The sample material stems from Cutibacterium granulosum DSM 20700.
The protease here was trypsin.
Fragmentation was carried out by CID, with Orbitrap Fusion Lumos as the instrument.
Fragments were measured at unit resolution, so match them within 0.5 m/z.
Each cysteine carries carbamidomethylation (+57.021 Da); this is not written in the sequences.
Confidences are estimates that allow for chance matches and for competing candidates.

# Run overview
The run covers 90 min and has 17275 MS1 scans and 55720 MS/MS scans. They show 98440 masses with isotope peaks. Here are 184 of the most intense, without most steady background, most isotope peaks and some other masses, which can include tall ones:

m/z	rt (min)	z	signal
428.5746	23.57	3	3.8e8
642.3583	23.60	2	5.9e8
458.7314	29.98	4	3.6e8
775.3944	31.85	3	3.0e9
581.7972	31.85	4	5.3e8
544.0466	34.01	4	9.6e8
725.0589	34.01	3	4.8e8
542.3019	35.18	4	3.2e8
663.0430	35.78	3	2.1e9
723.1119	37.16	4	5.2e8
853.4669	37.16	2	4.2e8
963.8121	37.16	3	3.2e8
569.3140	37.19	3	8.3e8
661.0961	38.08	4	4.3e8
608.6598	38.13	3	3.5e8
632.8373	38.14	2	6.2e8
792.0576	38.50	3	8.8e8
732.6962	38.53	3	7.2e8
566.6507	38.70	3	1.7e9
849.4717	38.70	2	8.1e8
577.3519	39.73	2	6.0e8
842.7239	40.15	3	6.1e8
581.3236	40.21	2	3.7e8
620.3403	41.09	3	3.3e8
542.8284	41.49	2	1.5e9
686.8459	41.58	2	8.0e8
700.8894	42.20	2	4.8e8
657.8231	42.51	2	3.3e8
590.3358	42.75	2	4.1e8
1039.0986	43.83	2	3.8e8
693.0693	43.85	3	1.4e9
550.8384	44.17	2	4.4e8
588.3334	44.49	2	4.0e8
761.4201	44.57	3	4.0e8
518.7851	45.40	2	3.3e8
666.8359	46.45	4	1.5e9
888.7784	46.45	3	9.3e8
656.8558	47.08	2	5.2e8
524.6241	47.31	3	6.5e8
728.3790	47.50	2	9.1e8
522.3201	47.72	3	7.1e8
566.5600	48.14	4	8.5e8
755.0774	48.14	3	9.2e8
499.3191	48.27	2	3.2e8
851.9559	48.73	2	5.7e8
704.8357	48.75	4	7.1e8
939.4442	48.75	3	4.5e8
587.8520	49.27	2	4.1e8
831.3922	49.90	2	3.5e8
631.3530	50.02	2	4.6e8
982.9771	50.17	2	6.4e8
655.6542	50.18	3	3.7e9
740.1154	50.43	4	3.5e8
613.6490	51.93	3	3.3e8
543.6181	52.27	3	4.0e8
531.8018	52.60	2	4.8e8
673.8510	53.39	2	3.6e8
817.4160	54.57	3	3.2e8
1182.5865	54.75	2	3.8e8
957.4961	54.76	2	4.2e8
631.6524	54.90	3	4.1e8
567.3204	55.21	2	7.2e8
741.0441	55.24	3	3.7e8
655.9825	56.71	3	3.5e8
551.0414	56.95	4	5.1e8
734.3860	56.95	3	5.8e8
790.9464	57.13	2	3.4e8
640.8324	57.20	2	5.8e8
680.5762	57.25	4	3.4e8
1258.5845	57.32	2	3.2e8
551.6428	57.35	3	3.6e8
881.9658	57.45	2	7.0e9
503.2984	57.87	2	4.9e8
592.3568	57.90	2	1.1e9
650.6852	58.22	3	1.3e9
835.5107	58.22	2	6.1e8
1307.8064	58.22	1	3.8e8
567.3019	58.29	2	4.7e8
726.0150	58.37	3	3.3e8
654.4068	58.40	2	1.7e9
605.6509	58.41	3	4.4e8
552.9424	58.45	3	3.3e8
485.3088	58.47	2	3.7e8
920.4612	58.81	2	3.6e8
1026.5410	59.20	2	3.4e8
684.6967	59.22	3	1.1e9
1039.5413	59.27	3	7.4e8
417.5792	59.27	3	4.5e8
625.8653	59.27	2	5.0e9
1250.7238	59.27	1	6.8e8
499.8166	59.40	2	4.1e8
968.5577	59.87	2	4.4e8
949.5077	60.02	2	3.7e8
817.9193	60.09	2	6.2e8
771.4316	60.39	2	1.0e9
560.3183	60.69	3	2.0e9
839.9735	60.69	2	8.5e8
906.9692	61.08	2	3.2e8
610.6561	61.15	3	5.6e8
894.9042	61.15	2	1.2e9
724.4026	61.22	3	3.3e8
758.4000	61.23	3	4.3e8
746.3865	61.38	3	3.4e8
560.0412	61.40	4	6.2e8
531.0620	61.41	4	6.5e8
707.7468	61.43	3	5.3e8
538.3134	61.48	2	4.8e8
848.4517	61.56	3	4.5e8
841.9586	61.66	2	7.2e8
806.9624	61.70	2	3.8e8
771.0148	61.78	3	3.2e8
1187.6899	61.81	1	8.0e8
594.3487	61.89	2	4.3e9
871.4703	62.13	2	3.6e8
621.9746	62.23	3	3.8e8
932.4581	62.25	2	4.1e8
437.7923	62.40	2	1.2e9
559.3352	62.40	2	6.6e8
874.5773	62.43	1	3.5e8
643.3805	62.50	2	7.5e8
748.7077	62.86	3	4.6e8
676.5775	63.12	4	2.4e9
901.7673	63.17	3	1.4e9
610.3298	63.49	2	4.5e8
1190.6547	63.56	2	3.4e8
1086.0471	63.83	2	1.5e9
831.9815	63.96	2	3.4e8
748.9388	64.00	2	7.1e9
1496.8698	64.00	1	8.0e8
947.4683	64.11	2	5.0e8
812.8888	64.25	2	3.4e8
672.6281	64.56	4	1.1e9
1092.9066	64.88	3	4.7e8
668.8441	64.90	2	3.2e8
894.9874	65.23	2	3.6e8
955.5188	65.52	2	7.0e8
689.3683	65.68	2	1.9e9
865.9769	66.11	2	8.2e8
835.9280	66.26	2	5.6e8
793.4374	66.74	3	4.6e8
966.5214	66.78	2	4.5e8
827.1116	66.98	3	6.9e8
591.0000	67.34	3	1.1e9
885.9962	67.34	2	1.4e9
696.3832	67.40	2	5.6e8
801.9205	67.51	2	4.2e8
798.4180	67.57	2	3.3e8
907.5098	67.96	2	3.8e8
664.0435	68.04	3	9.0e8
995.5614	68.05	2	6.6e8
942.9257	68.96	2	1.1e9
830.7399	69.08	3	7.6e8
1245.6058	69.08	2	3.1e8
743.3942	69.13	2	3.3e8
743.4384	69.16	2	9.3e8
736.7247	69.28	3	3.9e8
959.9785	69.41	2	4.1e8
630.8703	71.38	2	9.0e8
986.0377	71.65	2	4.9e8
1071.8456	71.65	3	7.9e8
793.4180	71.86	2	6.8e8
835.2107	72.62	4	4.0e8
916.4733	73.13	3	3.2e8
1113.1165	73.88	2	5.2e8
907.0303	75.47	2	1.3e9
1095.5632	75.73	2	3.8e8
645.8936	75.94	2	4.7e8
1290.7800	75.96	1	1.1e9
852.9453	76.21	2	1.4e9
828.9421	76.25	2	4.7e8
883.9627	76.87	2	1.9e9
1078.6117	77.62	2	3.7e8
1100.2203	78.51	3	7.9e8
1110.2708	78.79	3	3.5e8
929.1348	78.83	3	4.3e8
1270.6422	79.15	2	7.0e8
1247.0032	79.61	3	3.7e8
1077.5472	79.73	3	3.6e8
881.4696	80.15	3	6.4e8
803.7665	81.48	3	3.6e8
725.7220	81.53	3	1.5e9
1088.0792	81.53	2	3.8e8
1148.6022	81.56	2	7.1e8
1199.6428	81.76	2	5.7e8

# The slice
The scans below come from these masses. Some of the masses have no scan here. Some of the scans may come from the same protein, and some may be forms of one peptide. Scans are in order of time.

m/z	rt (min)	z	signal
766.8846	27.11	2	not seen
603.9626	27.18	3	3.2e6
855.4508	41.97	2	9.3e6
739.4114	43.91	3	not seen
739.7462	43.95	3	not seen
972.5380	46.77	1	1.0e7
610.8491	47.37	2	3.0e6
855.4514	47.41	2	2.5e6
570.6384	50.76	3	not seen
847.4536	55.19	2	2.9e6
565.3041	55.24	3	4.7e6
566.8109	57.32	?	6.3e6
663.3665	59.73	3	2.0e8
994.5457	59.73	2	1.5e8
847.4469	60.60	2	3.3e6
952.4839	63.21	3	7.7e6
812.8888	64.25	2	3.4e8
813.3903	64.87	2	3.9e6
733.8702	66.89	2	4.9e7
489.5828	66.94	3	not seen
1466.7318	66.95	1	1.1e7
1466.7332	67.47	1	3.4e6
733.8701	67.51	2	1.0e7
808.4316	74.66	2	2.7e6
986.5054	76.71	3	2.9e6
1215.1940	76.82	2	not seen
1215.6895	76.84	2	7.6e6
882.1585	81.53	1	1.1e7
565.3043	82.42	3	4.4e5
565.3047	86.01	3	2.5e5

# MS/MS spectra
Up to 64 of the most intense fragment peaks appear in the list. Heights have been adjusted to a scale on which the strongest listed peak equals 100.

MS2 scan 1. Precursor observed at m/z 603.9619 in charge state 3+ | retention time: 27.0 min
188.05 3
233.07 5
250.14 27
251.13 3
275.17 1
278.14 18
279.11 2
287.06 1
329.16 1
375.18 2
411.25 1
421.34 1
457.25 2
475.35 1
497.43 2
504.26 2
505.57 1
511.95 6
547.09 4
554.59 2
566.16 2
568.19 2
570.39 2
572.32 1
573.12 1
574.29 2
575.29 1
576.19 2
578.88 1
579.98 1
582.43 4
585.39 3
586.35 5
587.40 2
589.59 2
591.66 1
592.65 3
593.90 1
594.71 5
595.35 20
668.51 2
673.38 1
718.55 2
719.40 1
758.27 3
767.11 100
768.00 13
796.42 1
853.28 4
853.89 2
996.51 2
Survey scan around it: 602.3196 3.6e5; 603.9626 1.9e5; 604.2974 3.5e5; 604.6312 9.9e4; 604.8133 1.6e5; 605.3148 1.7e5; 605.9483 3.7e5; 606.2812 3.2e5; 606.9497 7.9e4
Possible peptides:
- NYPVNIALHTDHCQK (90%)
Explained peaks: 767.11 [y13++], 250.14 [a2], 278.14 [b2], 566.16 [y14+++], 718.55 [y12++]

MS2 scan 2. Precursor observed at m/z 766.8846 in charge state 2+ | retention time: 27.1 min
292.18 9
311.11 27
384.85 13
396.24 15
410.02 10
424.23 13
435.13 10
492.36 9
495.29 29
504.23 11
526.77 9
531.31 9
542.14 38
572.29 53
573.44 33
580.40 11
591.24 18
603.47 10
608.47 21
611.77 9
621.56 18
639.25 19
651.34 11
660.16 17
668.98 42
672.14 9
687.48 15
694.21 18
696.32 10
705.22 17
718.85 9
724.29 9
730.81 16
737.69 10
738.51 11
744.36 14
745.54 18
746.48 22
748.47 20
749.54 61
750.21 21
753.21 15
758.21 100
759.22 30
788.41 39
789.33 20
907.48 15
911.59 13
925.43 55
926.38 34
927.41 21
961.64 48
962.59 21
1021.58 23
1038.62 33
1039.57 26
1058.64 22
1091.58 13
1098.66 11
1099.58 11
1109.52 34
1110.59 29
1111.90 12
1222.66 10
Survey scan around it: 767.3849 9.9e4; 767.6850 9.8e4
Possible peptides:
- PVNIALHTDHCQK (99%)
Explained peaks: 758.21 [parent-H2O++], 925.43 [y7], 572.29 [y4], 961.64 [b9], 668.98 [y11++], 788.41 [y6], 1109.52 [y9], 926.38 [y7 13C], 1038.62 [y8], 495.29 [b5], 1110.59 [y9 13C], 311.11 [b3], 1039.57 [y8 13C], 962.59 [b9 13C], 608.47 [b6], 789.33 [y6 13C], 745.54 [b7], 396.24 [a4], 1091.58 [y9-H2O], 424.23 [b4], 1098.66 [b10], 580.40 [a6], 435.13 [y3], 1222.66 [y10]

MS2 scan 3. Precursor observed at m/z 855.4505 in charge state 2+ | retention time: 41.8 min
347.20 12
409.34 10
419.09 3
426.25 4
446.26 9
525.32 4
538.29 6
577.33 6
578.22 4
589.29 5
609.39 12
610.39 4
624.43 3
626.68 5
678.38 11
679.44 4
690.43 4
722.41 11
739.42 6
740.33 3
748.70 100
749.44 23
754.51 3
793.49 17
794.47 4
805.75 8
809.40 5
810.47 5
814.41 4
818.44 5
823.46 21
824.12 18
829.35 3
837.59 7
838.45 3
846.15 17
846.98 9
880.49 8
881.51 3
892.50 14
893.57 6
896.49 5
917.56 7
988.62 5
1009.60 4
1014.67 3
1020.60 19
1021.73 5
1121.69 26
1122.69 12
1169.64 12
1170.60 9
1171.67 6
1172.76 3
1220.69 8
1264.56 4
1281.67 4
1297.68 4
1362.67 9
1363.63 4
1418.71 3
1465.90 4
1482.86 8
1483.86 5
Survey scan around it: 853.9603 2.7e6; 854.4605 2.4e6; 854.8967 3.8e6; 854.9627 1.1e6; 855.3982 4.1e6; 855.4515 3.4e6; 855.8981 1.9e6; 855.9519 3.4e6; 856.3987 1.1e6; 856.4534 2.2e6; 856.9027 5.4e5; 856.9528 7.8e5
Possible peptides:
- VKDM(ox)VTGAVALAEYAR (99%)
Explained peaks: 1121.69 [y11], 1020.60 [y10], 793.49 [y7], 892.50 [y8], 1122.69 [y11 13C], 609.39 [y5], 722.41 [y6], 409.34 [y3], 1482.86 [y14], 1220.69 [y12], 917.56 [b9], 538.29 [y4], 893.57 [y8 13C], 988.62 [b10], 818.44 [b8], 1483.86 [y14 13C], 1021.73 [y10 13C], 589.29 [b5], 610.39 [y5 13C], 690.43 [b6], 794.47 [y7 13C]

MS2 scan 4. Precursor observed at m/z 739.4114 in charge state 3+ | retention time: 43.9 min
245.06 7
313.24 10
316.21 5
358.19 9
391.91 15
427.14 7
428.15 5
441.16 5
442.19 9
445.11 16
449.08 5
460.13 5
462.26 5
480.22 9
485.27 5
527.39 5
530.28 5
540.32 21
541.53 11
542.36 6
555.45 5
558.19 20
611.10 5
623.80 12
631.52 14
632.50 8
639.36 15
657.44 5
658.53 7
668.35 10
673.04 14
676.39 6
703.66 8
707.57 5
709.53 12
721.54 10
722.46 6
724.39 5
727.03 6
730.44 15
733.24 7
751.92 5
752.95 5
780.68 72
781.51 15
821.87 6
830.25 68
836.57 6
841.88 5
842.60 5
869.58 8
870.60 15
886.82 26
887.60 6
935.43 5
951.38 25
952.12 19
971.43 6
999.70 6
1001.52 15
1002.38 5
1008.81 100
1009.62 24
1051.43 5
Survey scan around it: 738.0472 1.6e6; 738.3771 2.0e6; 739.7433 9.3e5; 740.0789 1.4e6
Possible peptides:
- TVDEIVGQQHLLTPGSPLRR (99%)
Explained peaks: 1008.81 [y18++], 780.68 [y14++], 830.25 [y15++], 886.82 [b17++ or y16++], 951.38 [y17++], 540.32 [b5-H2O], 558.19 [b5], 445.11 [b4], 391.91 [y7++], 639.36 [b6-H2O], 673.04 [y18+++], 623.80 [y11++], 313.24 [y2-H2O], 668.35 [y6-NH3], 442.19 [y8++], 555.45 [y10++], 657.44 [b6], 751.92 [y13++], 316.21 [b3]

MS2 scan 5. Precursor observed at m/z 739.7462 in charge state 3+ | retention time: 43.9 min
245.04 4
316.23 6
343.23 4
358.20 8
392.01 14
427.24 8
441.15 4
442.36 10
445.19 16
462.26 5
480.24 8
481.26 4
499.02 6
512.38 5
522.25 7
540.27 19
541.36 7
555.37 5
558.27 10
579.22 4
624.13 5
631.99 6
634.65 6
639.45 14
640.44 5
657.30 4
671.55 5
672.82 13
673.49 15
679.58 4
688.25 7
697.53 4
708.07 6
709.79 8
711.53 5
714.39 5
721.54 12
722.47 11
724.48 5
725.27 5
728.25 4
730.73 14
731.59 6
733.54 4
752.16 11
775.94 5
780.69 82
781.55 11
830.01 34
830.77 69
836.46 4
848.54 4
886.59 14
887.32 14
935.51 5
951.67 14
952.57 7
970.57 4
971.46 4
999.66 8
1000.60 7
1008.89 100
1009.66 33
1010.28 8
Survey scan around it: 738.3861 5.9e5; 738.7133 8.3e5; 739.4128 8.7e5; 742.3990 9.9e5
Possible peptides:
- TVDEIVGQQHLLTPGSPLRR picked at isotope +1 (95%)
Explained peaks: 1008.89 [y18++], 780.69 [y14++], 830.01 [y15++], 540.27 [b5-H2O], 445.19 [b4], 886.59 [y16++], 639.45 [b6-H2O], 887.32 [b17++], 392.01 [y7++], 672.82 [y18+++], 752.16 [y13++], 558.27 [b5], 442.36 [y8++], 999.66 [y18-H2O++], 316.23 [b3], 640.44 [b6-H2O 13C], 714.39 [b7], 555.37 [y10++], 657.30 [b6], 970.57 [b9]

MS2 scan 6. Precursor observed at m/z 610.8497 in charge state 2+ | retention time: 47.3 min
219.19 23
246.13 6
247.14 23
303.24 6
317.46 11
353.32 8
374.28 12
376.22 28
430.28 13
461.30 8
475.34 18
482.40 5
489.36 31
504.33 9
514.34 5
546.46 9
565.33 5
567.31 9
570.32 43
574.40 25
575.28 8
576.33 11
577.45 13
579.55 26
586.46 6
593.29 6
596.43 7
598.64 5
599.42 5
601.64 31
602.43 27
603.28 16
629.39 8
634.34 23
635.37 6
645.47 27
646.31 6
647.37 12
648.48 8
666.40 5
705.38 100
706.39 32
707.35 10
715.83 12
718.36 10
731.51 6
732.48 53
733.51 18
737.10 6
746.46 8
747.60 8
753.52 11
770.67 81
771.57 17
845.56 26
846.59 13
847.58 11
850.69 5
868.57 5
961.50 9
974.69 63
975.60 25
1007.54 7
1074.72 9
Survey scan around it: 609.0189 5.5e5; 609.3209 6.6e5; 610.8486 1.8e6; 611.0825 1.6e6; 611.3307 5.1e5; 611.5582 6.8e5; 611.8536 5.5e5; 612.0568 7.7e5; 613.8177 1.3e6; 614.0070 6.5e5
Possible peptides:
- FVEISAVTAGVK (99%)
Explained peaks: 974.69 [y10], 732.48 [y8], 601.64 [parent-H2O++], 489.36 [b4], 376.22 [b3], 645.47 [y7], 845.56 [y9], 574.40 [y6], 247.14 [b2], 219.19 [a2], 475.34 [y5], 733.51 [y8 13C], 846.59 [y9 13C], 647.37 [b6], 374.28 [y4], 576.33 [b5], 1074.72 [b11], 575.28 [y6 13C], 461.30 [a4], 629.39 [b6-H2O], 746.46 [b7], 246.13 [y2], 646.31 [y7 13C], 303.24 [y3]

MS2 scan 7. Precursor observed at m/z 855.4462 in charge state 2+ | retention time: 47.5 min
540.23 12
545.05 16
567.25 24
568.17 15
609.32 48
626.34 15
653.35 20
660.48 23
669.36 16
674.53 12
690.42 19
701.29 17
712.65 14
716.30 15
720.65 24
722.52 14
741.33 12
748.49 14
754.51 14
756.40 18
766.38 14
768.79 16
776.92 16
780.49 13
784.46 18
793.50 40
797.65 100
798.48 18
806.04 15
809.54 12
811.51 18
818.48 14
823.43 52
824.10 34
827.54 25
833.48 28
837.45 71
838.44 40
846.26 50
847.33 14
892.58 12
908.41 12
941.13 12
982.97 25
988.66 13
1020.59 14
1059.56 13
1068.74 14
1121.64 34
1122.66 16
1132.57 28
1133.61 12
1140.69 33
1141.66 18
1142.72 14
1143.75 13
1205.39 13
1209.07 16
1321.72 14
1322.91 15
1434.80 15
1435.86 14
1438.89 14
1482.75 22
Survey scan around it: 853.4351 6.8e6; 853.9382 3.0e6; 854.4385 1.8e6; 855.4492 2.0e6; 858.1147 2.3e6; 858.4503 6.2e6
Same precursor as scan 3, but 6 min later. Shared peaks include scan 3's b10, y5, y6, y7, y8, y10, y11 and y14.
Possible peptides:
- VKDM(ox)VTGAVALAEYAR (99%)
Explained peaks: 846.26 [parent-H2O++], 609.32 [y5], 793.50 [y7], 1121.64 [y11], 1482.75 [y14], 690.42 [b6], 1122.66 [y11 13C], 806.04 [y15++], 818.48 [b8], 722.52 [y6], 1020.59 [y10], 988.66 [b10], 892.58 [y8]

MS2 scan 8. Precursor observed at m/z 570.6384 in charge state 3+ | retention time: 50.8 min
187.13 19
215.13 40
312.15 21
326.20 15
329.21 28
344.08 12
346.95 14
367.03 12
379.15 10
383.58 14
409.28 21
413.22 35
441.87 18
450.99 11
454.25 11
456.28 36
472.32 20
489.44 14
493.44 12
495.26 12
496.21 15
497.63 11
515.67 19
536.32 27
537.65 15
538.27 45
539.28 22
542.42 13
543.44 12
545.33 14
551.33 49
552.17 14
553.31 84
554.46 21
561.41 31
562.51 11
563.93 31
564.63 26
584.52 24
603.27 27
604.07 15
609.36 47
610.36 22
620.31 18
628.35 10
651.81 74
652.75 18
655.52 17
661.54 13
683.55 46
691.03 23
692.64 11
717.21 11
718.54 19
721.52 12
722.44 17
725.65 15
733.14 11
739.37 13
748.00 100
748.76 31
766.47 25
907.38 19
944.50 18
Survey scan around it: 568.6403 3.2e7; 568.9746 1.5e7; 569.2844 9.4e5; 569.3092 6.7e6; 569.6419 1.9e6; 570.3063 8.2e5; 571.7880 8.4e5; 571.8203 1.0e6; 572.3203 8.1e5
The same neutral mass as scan 3, in a different charge state, but 9 min later. Recurring here: scan 3's y3, y4, y5 and y6.
Possible peptides:
- VKDM(ox)VTGAVALAEYAR (90%)
Explained peaks: 651.81 [b13++], 551.33 [b11++], 609.36 [y5], 538.27 [y4], 561.41 [y11++], 539.28 [y4 13C], 610.36 [y5 13C], 409.28 [y3], 472.32 [b4-H2O], 722.44 [y6], 326.20 [b3-NH3], 733.14 [b14++ or y14-H2O++]

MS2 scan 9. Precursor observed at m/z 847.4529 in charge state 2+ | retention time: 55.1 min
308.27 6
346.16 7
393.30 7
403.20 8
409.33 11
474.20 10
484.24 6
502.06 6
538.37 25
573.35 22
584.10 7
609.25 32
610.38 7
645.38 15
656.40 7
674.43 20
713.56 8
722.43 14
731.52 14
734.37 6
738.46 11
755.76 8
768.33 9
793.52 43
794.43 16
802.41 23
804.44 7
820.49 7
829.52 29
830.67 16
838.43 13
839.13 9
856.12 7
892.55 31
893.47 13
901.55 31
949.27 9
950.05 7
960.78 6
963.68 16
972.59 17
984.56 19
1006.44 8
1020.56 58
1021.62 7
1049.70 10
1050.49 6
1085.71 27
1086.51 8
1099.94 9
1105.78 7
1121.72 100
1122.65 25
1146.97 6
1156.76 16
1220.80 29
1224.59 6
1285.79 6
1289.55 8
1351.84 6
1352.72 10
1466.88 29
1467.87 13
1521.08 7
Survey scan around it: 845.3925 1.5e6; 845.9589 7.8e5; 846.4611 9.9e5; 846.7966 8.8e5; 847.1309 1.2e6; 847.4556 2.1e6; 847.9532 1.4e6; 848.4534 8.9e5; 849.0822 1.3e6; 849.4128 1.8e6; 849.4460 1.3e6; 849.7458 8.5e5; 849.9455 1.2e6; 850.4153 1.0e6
Against scan 7, this peptide measures about 15.99 Da lighter. Recurring here: scan 7's y5, y6, y7, y8, y10 and y11. Shifted by that mass: that scan's b6 to 674.43, b8 to 802.41, b10 to 972.59, y14 to 1466.88.
Possible peptides:
- VKDMVTGAVALAEYAR (99%)
Explained peaks: 1121.72 [y11], 1020.56 [y10], 793.52 [y7], 609.25 [y5], 892.55 [y8], 901.55 [b9], 1220.80 [y12], 1466.88 [y14], 1085.71 [b11], 1122.65 [y11 13C], 538.37 [y4], 802.41 [b8], 573.35 [b5], 674.43 [b6], 972.59 [b10], 794.43 [y7 13C], 1156.76 [b12], 963.68 [y9], 722.43 [y6], 731.52 [b7], 1467.87 [y14 13C], 893.47 [y8 13C], 838.43 [parent-H2O++], 409.33 [y3], 474.20 [b4], 713.56 [b7-H2O], 656.40 [b6-H2O], 1021.62 [y10 13C], 610.38 [y5 13C], 1285.79 [b13], 1351.84 [y13]

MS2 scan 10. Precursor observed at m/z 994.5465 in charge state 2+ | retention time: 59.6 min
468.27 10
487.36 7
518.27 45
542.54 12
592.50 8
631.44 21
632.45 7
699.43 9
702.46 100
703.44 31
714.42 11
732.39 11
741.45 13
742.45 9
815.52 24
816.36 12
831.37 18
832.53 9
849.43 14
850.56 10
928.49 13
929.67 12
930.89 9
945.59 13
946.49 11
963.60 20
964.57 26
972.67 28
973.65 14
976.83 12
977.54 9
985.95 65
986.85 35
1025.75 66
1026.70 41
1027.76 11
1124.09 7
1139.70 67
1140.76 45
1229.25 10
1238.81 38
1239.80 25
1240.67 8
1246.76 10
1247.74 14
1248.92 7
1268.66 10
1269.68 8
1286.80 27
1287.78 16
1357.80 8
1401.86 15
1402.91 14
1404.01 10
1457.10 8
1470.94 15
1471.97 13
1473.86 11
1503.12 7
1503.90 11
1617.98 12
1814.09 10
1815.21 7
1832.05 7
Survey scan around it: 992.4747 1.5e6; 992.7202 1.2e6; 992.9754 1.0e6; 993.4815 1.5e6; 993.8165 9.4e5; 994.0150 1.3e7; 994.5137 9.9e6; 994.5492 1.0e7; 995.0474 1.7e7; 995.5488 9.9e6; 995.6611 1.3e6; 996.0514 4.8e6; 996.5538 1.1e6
Possible peptides:
- EKLDTYVNPLIAISQQR (99%)
Explained peaks: 702.46 [y6], 1139.70 [y10], 1025.75 [y9], 985.95 [parent-H2O++], 1140.76 [y10 13C], 518.27 [y4], 1026.70 [y9 13C], 1238.81 [y11], 703.44 [y6 13C], 1286.80 [b11], 1239.80 [y11 13C], 815.52 [y7], 631.44 [y5], 963.60 [b8], 1287.78 [b11 13C], 1401.86 [y12], 1470.94 [b13], 1402.91 [y12 13C], 849.43 [b7], 1471.97 [b13 13C], 945.59 [b8-H2O], 928.49 [y8], 1617.98 [y14], 816.36 [y7 13C], 732.39 [b6-H2O], 468.27 [b4-H2O], 1268.66 [b11-H2O], 1814.09 [b16], 1269.68 [b11-H2O 13C], 1357.80 [b12], 632.45 [y5 13C], 1815.21 [b16 13C]

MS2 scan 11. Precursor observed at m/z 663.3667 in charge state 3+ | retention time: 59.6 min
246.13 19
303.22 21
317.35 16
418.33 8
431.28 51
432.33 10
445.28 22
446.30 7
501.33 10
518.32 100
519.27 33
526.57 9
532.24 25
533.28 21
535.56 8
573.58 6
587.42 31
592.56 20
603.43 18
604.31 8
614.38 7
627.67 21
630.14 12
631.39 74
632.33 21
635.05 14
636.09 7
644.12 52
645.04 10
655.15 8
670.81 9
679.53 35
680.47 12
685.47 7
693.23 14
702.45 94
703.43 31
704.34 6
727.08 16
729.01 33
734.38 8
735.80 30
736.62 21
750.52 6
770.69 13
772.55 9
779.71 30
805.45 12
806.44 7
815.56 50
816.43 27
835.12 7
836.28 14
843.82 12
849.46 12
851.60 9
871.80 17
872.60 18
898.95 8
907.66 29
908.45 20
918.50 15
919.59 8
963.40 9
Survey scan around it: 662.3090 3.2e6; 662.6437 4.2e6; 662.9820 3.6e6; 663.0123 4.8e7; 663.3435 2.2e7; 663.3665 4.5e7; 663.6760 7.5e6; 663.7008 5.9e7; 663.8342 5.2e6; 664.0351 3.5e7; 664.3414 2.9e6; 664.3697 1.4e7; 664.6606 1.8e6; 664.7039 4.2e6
Same neutral mass as scan 10, at another charge and at about the same time. Shared peaks include that scan's b7, y4, y5, y6 and y7.
Possible peptides:
- EKLDTYVNPLIAISQQR (99%)
Explained peaks: 518.32 [y4], 702.45 [y6], 631.39 [y5], 644.12 [b11++], 431.28 [y3], 815.56 [y7], 679.53 [b12++], 519.27 [y4 13C], 587.42 [b10++ or b5], 703.43 [y6 13C], 735.80 [b13++], 779.71 [b14++], 907.66 [b16++], 816.43 [y7 13C], 632.33 [y5 13C], 303.22 [y2], 727.08 [b13-H2O++], 635.05 [b11-H2O++], 770.69 [b14-H2O++], 843.82 [b15++], 849.46 [b7], 432.33 [y3 13C], 501.33 [y4-NH3], 685.47 [y6-NH3], 614.38 [y5-NH3], 750.52 [b6]

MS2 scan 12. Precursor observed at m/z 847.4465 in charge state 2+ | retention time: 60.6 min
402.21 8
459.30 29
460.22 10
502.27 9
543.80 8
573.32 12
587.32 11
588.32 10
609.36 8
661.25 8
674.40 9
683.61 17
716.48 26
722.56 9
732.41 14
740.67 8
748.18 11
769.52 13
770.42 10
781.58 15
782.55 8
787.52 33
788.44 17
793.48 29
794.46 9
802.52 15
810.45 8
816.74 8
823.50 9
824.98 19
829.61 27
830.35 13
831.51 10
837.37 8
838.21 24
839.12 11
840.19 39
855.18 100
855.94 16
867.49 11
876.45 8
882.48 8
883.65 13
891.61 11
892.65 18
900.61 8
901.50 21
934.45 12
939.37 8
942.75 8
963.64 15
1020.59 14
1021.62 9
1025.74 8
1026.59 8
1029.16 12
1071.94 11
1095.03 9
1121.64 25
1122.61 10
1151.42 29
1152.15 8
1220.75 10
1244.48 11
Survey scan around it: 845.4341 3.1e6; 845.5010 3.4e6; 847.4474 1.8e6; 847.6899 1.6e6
The same precursor as scan 9, but 5 min later. The peaks in common include that scan's y5, y6, y7, y8, y9, y10, y11 and y12.
Possible peptides:
- VKDMVTGAVALAEYAR (90%)
Explained peaks: 793.48 [y7], 1121.64 [y11], 901.50 [b9], 892.65 [y8], 802.52 [b8], 963.64 [y9], 1020.59 [y10], 573.32 [b5], 1220.75 [y12], 1122.61 [y11 13C], 674.40 [b6], 722.56 [y6], 794.46 [y7 13C], 1021.62 [y10 13C], 609.36 [y5]

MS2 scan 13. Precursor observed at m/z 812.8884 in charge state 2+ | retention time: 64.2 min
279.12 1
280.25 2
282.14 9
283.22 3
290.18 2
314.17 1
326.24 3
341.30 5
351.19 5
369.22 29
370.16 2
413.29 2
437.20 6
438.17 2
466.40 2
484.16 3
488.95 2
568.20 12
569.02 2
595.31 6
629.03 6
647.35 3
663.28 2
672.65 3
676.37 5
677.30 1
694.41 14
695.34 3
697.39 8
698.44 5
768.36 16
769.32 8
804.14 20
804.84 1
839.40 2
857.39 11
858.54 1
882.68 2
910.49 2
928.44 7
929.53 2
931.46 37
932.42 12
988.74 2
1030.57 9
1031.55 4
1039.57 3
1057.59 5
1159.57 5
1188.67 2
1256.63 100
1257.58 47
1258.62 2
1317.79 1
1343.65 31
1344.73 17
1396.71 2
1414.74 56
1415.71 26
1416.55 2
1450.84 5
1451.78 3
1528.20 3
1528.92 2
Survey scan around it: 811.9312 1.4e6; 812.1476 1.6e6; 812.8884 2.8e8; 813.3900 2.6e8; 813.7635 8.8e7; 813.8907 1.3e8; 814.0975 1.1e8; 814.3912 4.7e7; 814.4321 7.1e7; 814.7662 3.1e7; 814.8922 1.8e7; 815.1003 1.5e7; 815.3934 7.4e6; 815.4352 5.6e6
Possible peptides:
- PIASPEVYAEMFDR (99%)
Explained peaks: 1256.63 [y10], 1414.74 [y12], 1257.58 [y10 13C], 931.46 [y7], 1343.65 [y11], 369.22 [b4], 1415.71 [y12 13C], 804.14 [parent-H2O++], 1344.73 [y11 13C], 768.36 [y6], 694.41 [b7], 568.20 [y4], 932.42 [y7 13C], 857.39 [b8], 282.14 [b3], 1030.57 [y8], 769.32 [y6 13C], 697.39 [y5], 928.44 [b9], 595.31 [b6], 629.03 [y10++], 437.20 [y3], 1450.84 [b13], 1159.57 [y9], 676.37 [b7-H2O], 341.30 [a4], 351.19 [b4-H2O], 1057.59 [b10], 1031.55 [y8 13C], 1451.78 [b13 13C], 695.34 [b7 13C], 1039.57 [b10-H2O], 672.65 [y11++], 1396.71 [y12-H2O], 569.02 [y4 13C], 370.16 [b4 13C], 1188.67 [b11], 290.18 [y2], 929.53 [b9 13C], 438.17 [y3 13C], 858.54 [b8 13C], 677.30 [b7-H2O 13C]

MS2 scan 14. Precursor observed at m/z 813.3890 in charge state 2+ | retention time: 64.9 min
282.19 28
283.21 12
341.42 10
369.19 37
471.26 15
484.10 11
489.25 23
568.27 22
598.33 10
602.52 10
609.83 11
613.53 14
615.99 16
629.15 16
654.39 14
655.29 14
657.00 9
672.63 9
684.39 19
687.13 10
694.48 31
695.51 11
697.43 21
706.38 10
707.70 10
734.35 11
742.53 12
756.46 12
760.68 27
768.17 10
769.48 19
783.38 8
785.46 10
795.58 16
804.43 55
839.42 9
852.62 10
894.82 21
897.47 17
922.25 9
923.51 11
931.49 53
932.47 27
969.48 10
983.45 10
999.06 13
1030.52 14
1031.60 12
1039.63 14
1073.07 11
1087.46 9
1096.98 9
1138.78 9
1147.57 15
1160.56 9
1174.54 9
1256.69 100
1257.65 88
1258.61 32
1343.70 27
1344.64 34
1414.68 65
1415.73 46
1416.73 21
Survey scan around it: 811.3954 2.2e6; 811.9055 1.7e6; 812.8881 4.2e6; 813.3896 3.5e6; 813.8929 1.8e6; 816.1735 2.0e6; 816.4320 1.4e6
Possible peptides:
- PIASPEVYAEMFDR picked at isotope +1 (99%)
Explained peaks: 1256.69 [y10], 1257.65 [y10 13C], 1414.68 [y12], 931.49 [y7], 1415.73 [y12 13C], 369.19 [b4], 694.48 [b7], 282.19 [b3], 1343.70 [y11], 932.47 [y7 13C], 568.27 [y4], 697.43 [y5], 629.15 [y10++], 1039.63 [b10-H2O], 1030.52 [y8], 695.51 [b7 13C], 672.63 [y11++], 839.42 [b8-H2O]

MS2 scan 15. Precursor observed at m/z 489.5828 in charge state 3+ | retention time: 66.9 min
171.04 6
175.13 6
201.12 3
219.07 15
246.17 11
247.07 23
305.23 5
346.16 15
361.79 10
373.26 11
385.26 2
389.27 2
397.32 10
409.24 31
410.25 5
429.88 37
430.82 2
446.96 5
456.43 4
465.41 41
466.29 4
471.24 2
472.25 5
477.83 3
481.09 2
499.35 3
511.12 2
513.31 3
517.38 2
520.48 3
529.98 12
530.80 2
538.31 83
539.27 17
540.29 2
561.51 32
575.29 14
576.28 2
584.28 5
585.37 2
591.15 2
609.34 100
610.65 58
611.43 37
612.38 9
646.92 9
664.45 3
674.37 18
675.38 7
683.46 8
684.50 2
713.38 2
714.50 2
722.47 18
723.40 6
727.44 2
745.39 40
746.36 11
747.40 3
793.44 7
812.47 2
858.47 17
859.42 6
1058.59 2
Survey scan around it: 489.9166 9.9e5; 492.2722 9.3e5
Relative to scan 12, the neutral mass is about 227.15 Da lighter. Shared peaks include that scan's y5, y6 and y7. Shifted by that mass: that scan's b5 to 346.16 (b3 here), b8 to 575.29 (b6 here), b9 to 674.37 (b7 here).
Possible peptides:
- DMVTGAVALAEYAR (99%)
Explained peaks: 609.34 [y5], 538.31 [y4], 465.41 [b10++], 745.39 [b8], 429.88 [b9++], 561.51 [y11++], 409.24 [y3], 247.07 [b2], 674.37 [b7], 722.47 [y6], 539.27 [y4 13C], 858.47 [b9], 346.16 [b3], 219.07 [a2], 575.29 [b6], 529.98 [b11++], 746.36 [b8 13C], 373.26 [b8++], 246.17 [y2], 361.79 [y6++], 397.32 [y7++], 646.92 [b13++], 675.38 [b7 13C], 793.44 [y7], 723.40 [y6 13C], 859.42 [b9 13C], 175.13 [y1], 305.23 [y5++], 410.25 [y3 13C], 446.96 [y8++], 576.28 [b6 13C], 727.44 [b8-H2O], 1058.59 [b11]

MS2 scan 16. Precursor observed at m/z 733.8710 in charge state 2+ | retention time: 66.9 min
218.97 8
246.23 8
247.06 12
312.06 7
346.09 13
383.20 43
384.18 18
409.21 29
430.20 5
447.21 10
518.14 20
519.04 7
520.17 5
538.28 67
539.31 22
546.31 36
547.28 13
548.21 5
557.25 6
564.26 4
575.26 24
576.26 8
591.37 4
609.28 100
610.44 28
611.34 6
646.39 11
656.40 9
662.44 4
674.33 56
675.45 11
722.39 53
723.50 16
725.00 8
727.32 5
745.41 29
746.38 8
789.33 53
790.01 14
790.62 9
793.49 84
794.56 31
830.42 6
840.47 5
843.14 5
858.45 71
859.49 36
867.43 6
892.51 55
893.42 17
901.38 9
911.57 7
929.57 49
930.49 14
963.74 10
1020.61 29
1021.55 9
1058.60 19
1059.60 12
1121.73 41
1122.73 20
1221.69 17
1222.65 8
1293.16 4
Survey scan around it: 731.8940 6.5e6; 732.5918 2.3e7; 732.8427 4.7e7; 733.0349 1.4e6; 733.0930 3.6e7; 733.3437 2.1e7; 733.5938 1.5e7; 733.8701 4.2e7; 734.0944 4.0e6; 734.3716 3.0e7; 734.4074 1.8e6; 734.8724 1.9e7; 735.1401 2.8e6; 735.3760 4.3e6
The same neutral mass as scan 15, at another charge and at about the same time. Shared peaks include that scan's b9, b11, y2, y3, y4, y5, y6 and y7.
Possible peptides:
- DMVTGAVALAEYAR (99%)
Explained peaks: 609.28 [y5], 793.49 [y7], 858.45 [b9], 538.28 [y4], 674.33 [b7], 892.51 [y8], 722.39 [y6], 929.57 [b10], 1121.73 [y11], 859.49 [b9 13C], 794.56 [y7 13C], 745.41 [b8], 1020.61 [y10], 409.21 [y3], 610.44 [y5 13C], 575.26 [b6], 539.31 [y4 13C], 1122.73 [y11 13C], 1058.60 [b11], 893.42 [y8 13C], 1221.69 [b12], 723.50 [y6 13C], 930.49 [b10 13C], 346.09 [b3], 1059.60 [b11 13C], 247.06 [b2], 646.39 [a7], 675.45 [b7 13C], 447.21 [b4], 963.74 [y9], 656.40 [b7-H2O], 1021.55 [y10 13C], 576.26 [b6 13C], 1222.65 [b12 13C], 746.38 [b8 13C], 725.00 [parent-H2O++], 218.97 [a2], 246.23 [y2], 911.57 [b10-H2O], 557.25 [b6-H2O], 830.42 [a9], 727.32 [b8-H2O], 840.47 [b9-H2O], 430.20 [b4-NH3], 591.37 [y5-H2O]

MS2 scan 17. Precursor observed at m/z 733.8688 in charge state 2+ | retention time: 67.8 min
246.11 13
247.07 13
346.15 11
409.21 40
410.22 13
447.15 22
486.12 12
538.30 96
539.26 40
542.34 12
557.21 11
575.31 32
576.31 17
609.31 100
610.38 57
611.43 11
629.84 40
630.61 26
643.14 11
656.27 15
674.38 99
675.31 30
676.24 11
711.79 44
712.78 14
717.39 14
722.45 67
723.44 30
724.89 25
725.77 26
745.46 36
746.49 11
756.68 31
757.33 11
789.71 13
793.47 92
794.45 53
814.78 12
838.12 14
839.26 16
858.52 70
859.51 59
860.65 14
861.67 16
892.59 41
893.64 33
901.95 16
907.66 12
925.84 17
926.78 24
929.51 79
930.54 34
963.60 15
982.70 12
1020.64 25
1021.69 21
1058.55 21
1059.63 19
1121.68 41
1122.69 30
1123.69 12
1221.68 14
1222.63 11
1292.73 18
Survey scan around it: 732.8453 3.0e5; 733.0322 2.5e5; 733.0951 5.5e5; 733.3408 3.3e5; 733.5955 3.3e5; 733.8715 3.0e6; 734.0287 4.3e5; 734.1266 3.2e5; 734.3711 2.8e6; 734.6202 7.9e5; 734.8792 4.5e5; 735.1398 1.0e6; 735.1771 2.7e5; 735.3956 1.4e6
Same neutral mass as scan 15, at another charge. Recurring here: scan 15's b9, b11, y2, y3, y4, y5, y6 and y7.
Possible peptides:
- DMVTGAVALAEYAR (99%)
Explained peaks: 609.31 [y5], 674.38 [b7], 538.30 [y4], 793.47 [y7], 929.51 [b10], 858.52 [b9], 722.45 [y6], 794.45 [y7 13C], 1121.68 [y11], 892.59 [y8], 409.21 [y3], 539.26 [y4 13C], 745.46 [b8], 930.54 [b10 13C], 575.31 [b6], 675.31 [b7 13C], 1122.69 [y11 13C], 723.44 [y6 13C], 1020.64 [y10], 724.89 [parent-H2O++], 447.15 [b4], 1058.55 [b11], 1292.73 [b13], 656.27 [b7-H2O], 963.60 [y9], 717.39 [a8], 1221.68 [b12], 247.07 [b2], 410.22 [y3 13C], 246.11 [y2], 746.49 [b8 13C], 557.21 [b6-H2O], 346.15 [b3], 1222.63 [b12 13C]

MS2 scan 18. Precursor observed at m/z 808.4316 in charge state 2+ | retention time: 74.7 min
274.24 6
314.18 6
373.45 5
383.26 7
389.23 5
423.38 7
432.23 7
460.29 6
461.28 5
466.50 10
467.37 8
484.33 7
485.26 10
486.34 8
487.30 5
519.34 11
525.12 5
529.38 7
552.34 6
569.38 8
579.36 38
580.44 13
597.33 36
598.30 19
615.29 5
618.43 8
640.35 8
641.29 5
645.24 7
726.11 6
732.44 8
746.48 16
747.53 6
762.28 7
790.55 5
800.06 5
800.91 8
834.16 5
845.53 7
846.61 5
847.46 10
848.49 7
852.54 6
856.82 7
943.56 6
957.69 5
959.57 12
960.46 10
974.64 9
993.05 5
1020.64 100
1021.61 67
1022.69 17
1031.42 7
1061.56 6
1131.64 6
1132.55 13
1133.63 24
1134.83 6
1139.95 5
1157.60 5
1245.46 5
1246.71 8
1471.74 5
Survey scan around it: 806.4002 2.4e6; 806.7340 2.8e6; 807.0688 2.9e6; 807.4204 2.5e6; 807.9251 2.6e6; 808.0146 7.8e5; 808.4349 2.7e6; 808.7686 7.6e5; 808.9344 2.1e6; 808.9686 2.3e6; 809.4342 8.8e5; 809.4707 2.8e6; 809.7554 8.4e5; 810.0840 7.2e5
Possible peptides: not identified

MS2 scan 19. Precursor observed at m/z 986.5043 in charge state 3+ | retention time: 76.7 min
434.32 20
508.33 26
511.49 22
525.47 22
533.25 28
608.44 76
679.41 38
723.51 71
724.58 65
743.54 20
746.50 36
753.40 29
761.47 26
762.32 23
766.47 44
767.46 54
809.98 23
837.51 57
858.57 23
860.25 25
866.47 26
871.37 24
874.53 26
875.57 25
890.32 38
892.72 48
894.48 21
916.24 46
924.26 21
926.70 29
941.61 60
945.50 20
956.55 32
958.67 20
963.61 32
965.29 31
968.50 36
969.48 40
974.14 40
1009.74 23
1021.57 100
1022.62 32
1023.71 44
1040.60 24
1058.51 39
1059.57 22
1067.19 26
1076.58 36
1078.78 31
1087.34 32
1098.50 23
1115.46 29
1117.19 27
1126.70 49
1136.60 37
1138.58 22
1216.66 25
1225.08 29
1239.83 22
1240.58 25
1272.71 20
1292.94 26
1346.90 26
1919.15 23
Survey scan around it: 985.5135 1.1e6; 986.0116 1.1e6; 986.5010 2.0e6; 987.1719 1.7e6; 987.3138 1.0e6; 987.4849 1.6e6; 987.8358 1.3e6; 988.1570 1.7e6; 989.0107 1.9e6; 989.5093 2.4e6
Possible peptides: none found

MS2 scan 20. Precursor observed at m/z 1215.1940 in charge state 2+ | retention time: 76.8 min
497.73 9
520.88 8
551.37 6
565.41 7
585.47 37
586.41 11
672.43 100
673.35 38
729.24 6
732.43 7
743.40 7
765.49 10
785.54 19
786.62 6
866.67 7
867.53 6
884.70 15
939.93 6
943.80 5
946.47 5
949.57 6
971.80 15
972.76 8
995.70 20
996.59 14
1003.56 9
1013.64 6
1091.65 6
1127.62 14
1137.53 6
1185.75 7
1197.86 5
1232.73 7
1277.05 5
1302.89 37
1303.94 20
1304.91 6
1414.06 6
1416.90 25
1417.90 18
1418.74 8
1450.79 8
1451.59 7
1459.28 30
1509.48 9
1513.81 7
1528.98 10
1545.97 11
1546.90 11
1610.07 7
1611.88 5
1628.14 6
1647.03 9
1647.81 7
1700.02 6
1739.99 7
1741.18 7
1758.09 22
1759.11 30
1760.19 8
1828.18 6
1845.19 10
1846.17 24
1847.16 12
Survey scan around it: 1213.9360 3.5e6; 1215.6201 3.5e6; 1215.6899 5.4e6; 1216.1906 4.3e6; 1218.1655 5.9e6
Possible peptides:
- IVTLIAATTENPSFSVISPLLSR (90%)
Explained peaks: 672.43 [y6], 673.35 [y6 13C], 1302.89 [y12], 585.47 [y5], 1416.90 [y13], 1758.09 [b17], 995.70 [b10-H2O], 1303.94 [y12 13C], 785.54 [y7], 1417.90 [y13 13C], 884.70 [y8 or b9], 971.80 [y9], 996.59 [b10-H2O 13C], 1127.62 [b11], 586.41 [y5 13C], 1545.97 [y14 or b15], 1845.19 [b18], 1528.98 [y14-NH3 or b15-NH3], 1647.03 [y15], 972.76 [y9 13C], 1739.99 [b17-H2O], 786.62 [y7 13C], 1013.64 [b10], 1828.18 [b18-NH3]

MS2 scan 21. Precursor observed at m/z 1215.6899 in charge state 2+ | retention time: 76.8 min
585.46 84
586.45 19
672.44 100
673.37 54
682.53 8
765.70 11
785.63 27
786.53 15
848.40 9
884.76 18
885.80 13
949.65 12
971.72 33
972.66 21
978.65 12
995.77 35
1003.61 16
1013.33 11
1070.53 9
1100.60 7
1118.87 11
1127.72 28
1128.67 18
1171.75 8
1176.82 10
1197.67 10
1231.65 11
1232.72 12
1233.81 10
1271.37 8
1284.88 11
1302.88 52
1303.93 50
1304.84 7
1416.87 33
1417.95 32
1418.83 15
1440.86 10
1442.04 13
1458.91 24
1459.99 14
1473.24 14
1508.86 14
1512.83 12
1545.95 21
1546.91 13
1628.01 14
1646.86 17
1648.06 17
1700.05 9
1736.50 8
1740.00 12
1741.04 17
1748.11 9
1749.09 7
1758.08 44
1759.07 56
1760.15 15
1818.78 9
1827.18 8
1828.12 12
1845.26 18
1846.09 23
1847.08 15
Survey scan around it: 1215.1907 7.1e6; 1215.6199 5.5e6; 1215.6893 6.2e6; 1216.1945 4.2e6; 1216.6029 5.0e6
Possible peptides:
- IVTLIAATTENPSFSVISPLLSR picked at isotope +1 (99%)
Explained peaks: 672.44 [y6], 585.46 [y5], 1759.07 [b17 13C], 673.37 [y6 13C], 1302.88 [y12], 1303.93 [y12 13C], 1758.08 [b17], 995.77 [b10-H2O], 971.72 [y9], 1416.87 [y13], 1417.95 [y13 13C], 1127.72 [b11], 785.63 [y7], 1458.91 [b14], 1846.09 [b18 13C], 1545.95 [y14 or b15], 972.66 [y9 13C], 586.45 [y5 13C], 1845.26 [b18], 1128.67 [b11 13C], 884.76 [y8 or b9], 1646.86 [y15], 1741.04 [b17-NH3], 1648.06 [y15 13C], 786.53 [y7 13C], 1628.01 [b16-NH3], 1459.99 [b14 13C], 1828.12 [b18-NH3], 1740.00 [b17-H2O], 765.70 [b8-H2O], 1118.87 [y10], 1284.88 [y12-H2O], 1440.86 [b14-H2O], 1748.11 [y16], 1827.18 [b18-H2O], 682.53 [b7], 1749.09 [y16 13C]

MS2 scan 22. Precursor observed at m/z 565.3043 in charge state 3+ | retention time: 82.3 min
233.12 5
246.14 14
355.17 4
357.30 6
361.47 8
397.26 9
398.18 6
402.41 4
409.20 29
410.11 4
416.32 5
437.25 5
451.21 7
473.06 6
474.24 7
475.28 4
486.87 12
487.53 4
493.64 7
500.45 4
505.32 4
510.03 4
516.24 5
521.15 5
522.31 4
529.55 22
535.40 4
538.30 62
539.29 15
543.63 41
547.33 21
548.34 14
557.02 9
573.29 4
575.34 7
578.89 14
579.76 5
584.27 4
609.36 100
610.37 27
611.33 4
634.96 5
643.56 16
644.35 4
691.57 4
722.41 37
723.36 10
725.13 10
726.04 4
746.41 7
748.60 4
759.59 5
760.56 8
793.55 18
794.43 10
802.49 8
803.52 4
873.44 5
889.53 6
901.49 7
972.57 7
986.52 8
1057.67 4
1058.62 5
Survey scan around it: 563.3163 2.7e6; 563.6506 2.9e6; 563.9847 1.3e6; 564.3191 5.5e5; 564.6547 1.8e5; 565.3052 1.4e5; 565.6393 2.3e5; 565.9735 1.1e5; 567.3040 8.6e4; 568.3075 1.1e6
The same neutral mass as scan 9, at another charge, but 27 min later. Recurring here: scan 9's b8, b9, b10, y3, y4, y5, y6 and y7.
Possible peptides:
- VKDMVTGAVALAEYAR (99%)
Explained peaks: 609.36 [y5], 538.30 [y4], 543.63 [b11++], 722.41 [y6], 409.20 [y3], 610.37 [y5 13C], 793.55 [y7], 643.56 [b13++], 539.29 [y4 13C], 578.89 [b12++], 246.14 [y2], 486.87 [b10++], 794.43 [y7 13C], 723.36 [y6 13C], 725.13 [b14++ or y14-H2O++], 397.26 [y7++], 802.49 [b8], 760.56 [b15++], 901.49 [b9], 474.24 [b4], 972.57 [b10], 803.52 [b8 13C], 410.11 [y3 13C], 573.29 [b5]

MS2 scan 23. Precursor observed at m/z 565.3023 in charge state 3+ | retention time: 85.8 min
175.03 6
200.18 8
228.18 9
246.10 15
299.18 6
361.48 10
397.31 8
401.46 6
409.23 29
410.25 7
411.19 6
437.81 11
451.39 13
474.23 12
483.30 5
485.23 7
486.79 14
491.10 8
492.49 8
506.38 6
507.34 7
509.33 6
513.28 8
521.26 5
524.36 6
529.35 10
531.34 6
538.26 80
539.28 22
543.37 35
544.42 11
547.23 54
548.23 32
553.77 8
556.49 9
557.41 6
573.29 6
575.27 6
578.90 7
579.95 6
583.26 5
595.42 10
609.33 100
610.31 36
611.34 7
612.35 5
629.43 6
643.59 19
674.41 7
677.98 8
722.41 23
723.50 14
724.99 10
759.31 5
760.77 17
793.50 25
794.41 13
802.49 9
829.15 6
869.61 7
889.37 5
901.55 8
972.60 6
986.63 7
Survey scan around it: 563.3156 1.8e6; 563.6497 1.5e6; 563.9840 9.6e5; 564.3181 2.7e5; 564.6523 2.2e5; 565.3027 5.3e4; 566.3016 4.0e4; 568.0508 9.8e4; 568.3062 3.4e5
Same precursor as scan 22, but 3 min later. Shared peaks include scan 22's b15++, y2, y3, y4, y5, y6, y7 and y7++.
Possible peptides:
- VKDMVTGAVALAEYAR (99%)
Explained peaks: 609.33 [y5], 538.26 [y4], 610.31 [y5 13C], 543.37 [b11++], 409.23 [y3], 793.50 [y7], 722.41 [y6], 539.28 [y4 13C], 643.59 [b13++], 760.77 [b15++], 246.10 [y2], 486.79 [b10++], 723.50 [y6 13C], 794.41 [y7 13C], 451.39 [b9++], 474.23 [b4], 437.81 [y8-H2O++], 724.99 [b14++ or y14-H2O++], 228.18 [b2], 802.49 [b8], 901.55 [b9], 397.31 [y7++], 200.18 [a2], 578.90 [b12++], 410.25 [y3 13C], 674.41 [b6], 175.03 [y1], 972.60 [b10], 573.29 [b5], 521.26 [y4-NH3]

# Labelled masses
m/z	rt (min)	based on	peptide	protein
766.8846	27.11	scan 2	PVNIALHTDHCQK	Fructose-bisphosphate aldolase (U1GFN0)
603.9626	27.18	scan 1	NYPVNIALHTDHCQK	Fructose-bisphosphate aldolase (U1GFN0)
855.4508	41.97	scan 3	VKDM(ox)VTGAVALAEYAR	Fructose-bisphosphate aldolase (U1GFN0)
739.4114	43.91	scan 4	TVDEIVGQQHLLTPGSPLRR	ATPase AAA (A0A9X5LVH2)
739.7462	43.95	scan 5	TVDEIVGQQHLLTPGSPLRR picked at isotope +1	ATPase AAA (A0A9X5LVH2)
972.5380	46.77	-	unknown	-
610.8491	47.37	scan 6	FVEISAVTAGVK	ATPase AAA (A0A9X5LVH2)
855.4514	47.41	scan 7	VKDM(ox)VTGAVALAEYAR	Fructose-bisphosphate aldolase (U1GFN0)
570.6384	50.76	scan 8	VKDM(ox)VTGAVALAEYAR	Fructose-bisphosphate aldolase (U1GFN0)
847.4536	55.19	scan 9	VKDMVTGAVALAEYAR	Fructose-bisphosphate aldolase (U1GFN0)
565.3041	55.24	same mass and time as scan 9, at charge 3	VKDMVTGAVALAEYAR	Fructose-bisphosphate aldolase (U1GFN0)
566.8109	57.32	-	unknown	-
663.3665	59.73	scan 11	EKLDTYVNPLIAISQQR	Fructose-bisphosphate aldolase (U1GFN0)
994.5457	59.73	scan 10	EKLDTYVNPLIAISQQR	Fructose-bisphosphate aldolase (U1GFN0)
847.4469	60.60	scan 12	VKDMVTGAVALAEYAR	Fructose-bisphosphate aldolase (U1GFN0)
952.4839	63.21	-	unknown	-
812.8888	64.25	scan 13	PIASPEVYAEMFDR	Fructose-bisphosphate aldolase (U1GFN0)
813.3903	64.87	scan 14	PIASPEVYAEMFDR picked at isotope +1	Fructose-bisphosphate aldolase (U1GFN0)
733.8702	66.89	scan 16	DMVTGAVALAEYAR	Fructose-bisphosphate aldolase (U1GFN0)
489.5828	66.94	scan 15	DMVTGAVALAEYAR	Fructose-bisphosphate aldolase (U1GFN0)
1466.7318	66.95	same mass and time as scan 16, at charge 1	DMVTGAVALAEYAR	Fructose-bisphosphate aldolase (U1GFN0)
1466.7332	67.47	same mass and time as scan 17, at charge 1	DMVTGAVALAEYAR	Fructose-bisphosphate aldolase (U1GFN0)
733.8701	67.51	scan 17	DMVTGAVALAEYAR	Fructose-bisphosphate aldolase (U1GFN0)
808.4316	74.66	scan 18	unknown	-
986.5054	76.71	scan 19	unknown	-
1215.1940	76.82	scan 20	IVTLIAATTENPSFSVISPLLSR	ATPase AAA (A0A9X5LVH2)
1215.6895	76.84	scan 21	IVTLIAATTENPSFSVISPLLSR picked at isotope +1	ATPase AAA (A0A9X5LVH2)
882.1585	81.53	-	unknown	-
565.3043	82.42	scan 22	VKDMVTGAVALAEYAR	Fructose-bisphosphate aldolase (U1GFN0)
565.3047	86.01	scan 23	VKDMVTGAVALAEYAR	Fructose-bisphosphate aldolase (U1GFN0)

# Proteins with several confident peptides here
- Scans 1, 2, 3, 7, 8, 9, 10, 11, 12, 13, 14, 15, 16, 17, 22 and 23: 6 peptides of Fructose-bisphosphate aldolase (H641_04568, U1GFN0). These scans cover residues 2-15, 65-80 and 85-116 of its 341 residues.
- Scans 4, 5, 6, 20 and 21: 3 peptides of ATPase AAA (L860_04255, A0A9X5LVH2). These scans cover residues 41-60, 95-106 and 151-173 of its 471 residues.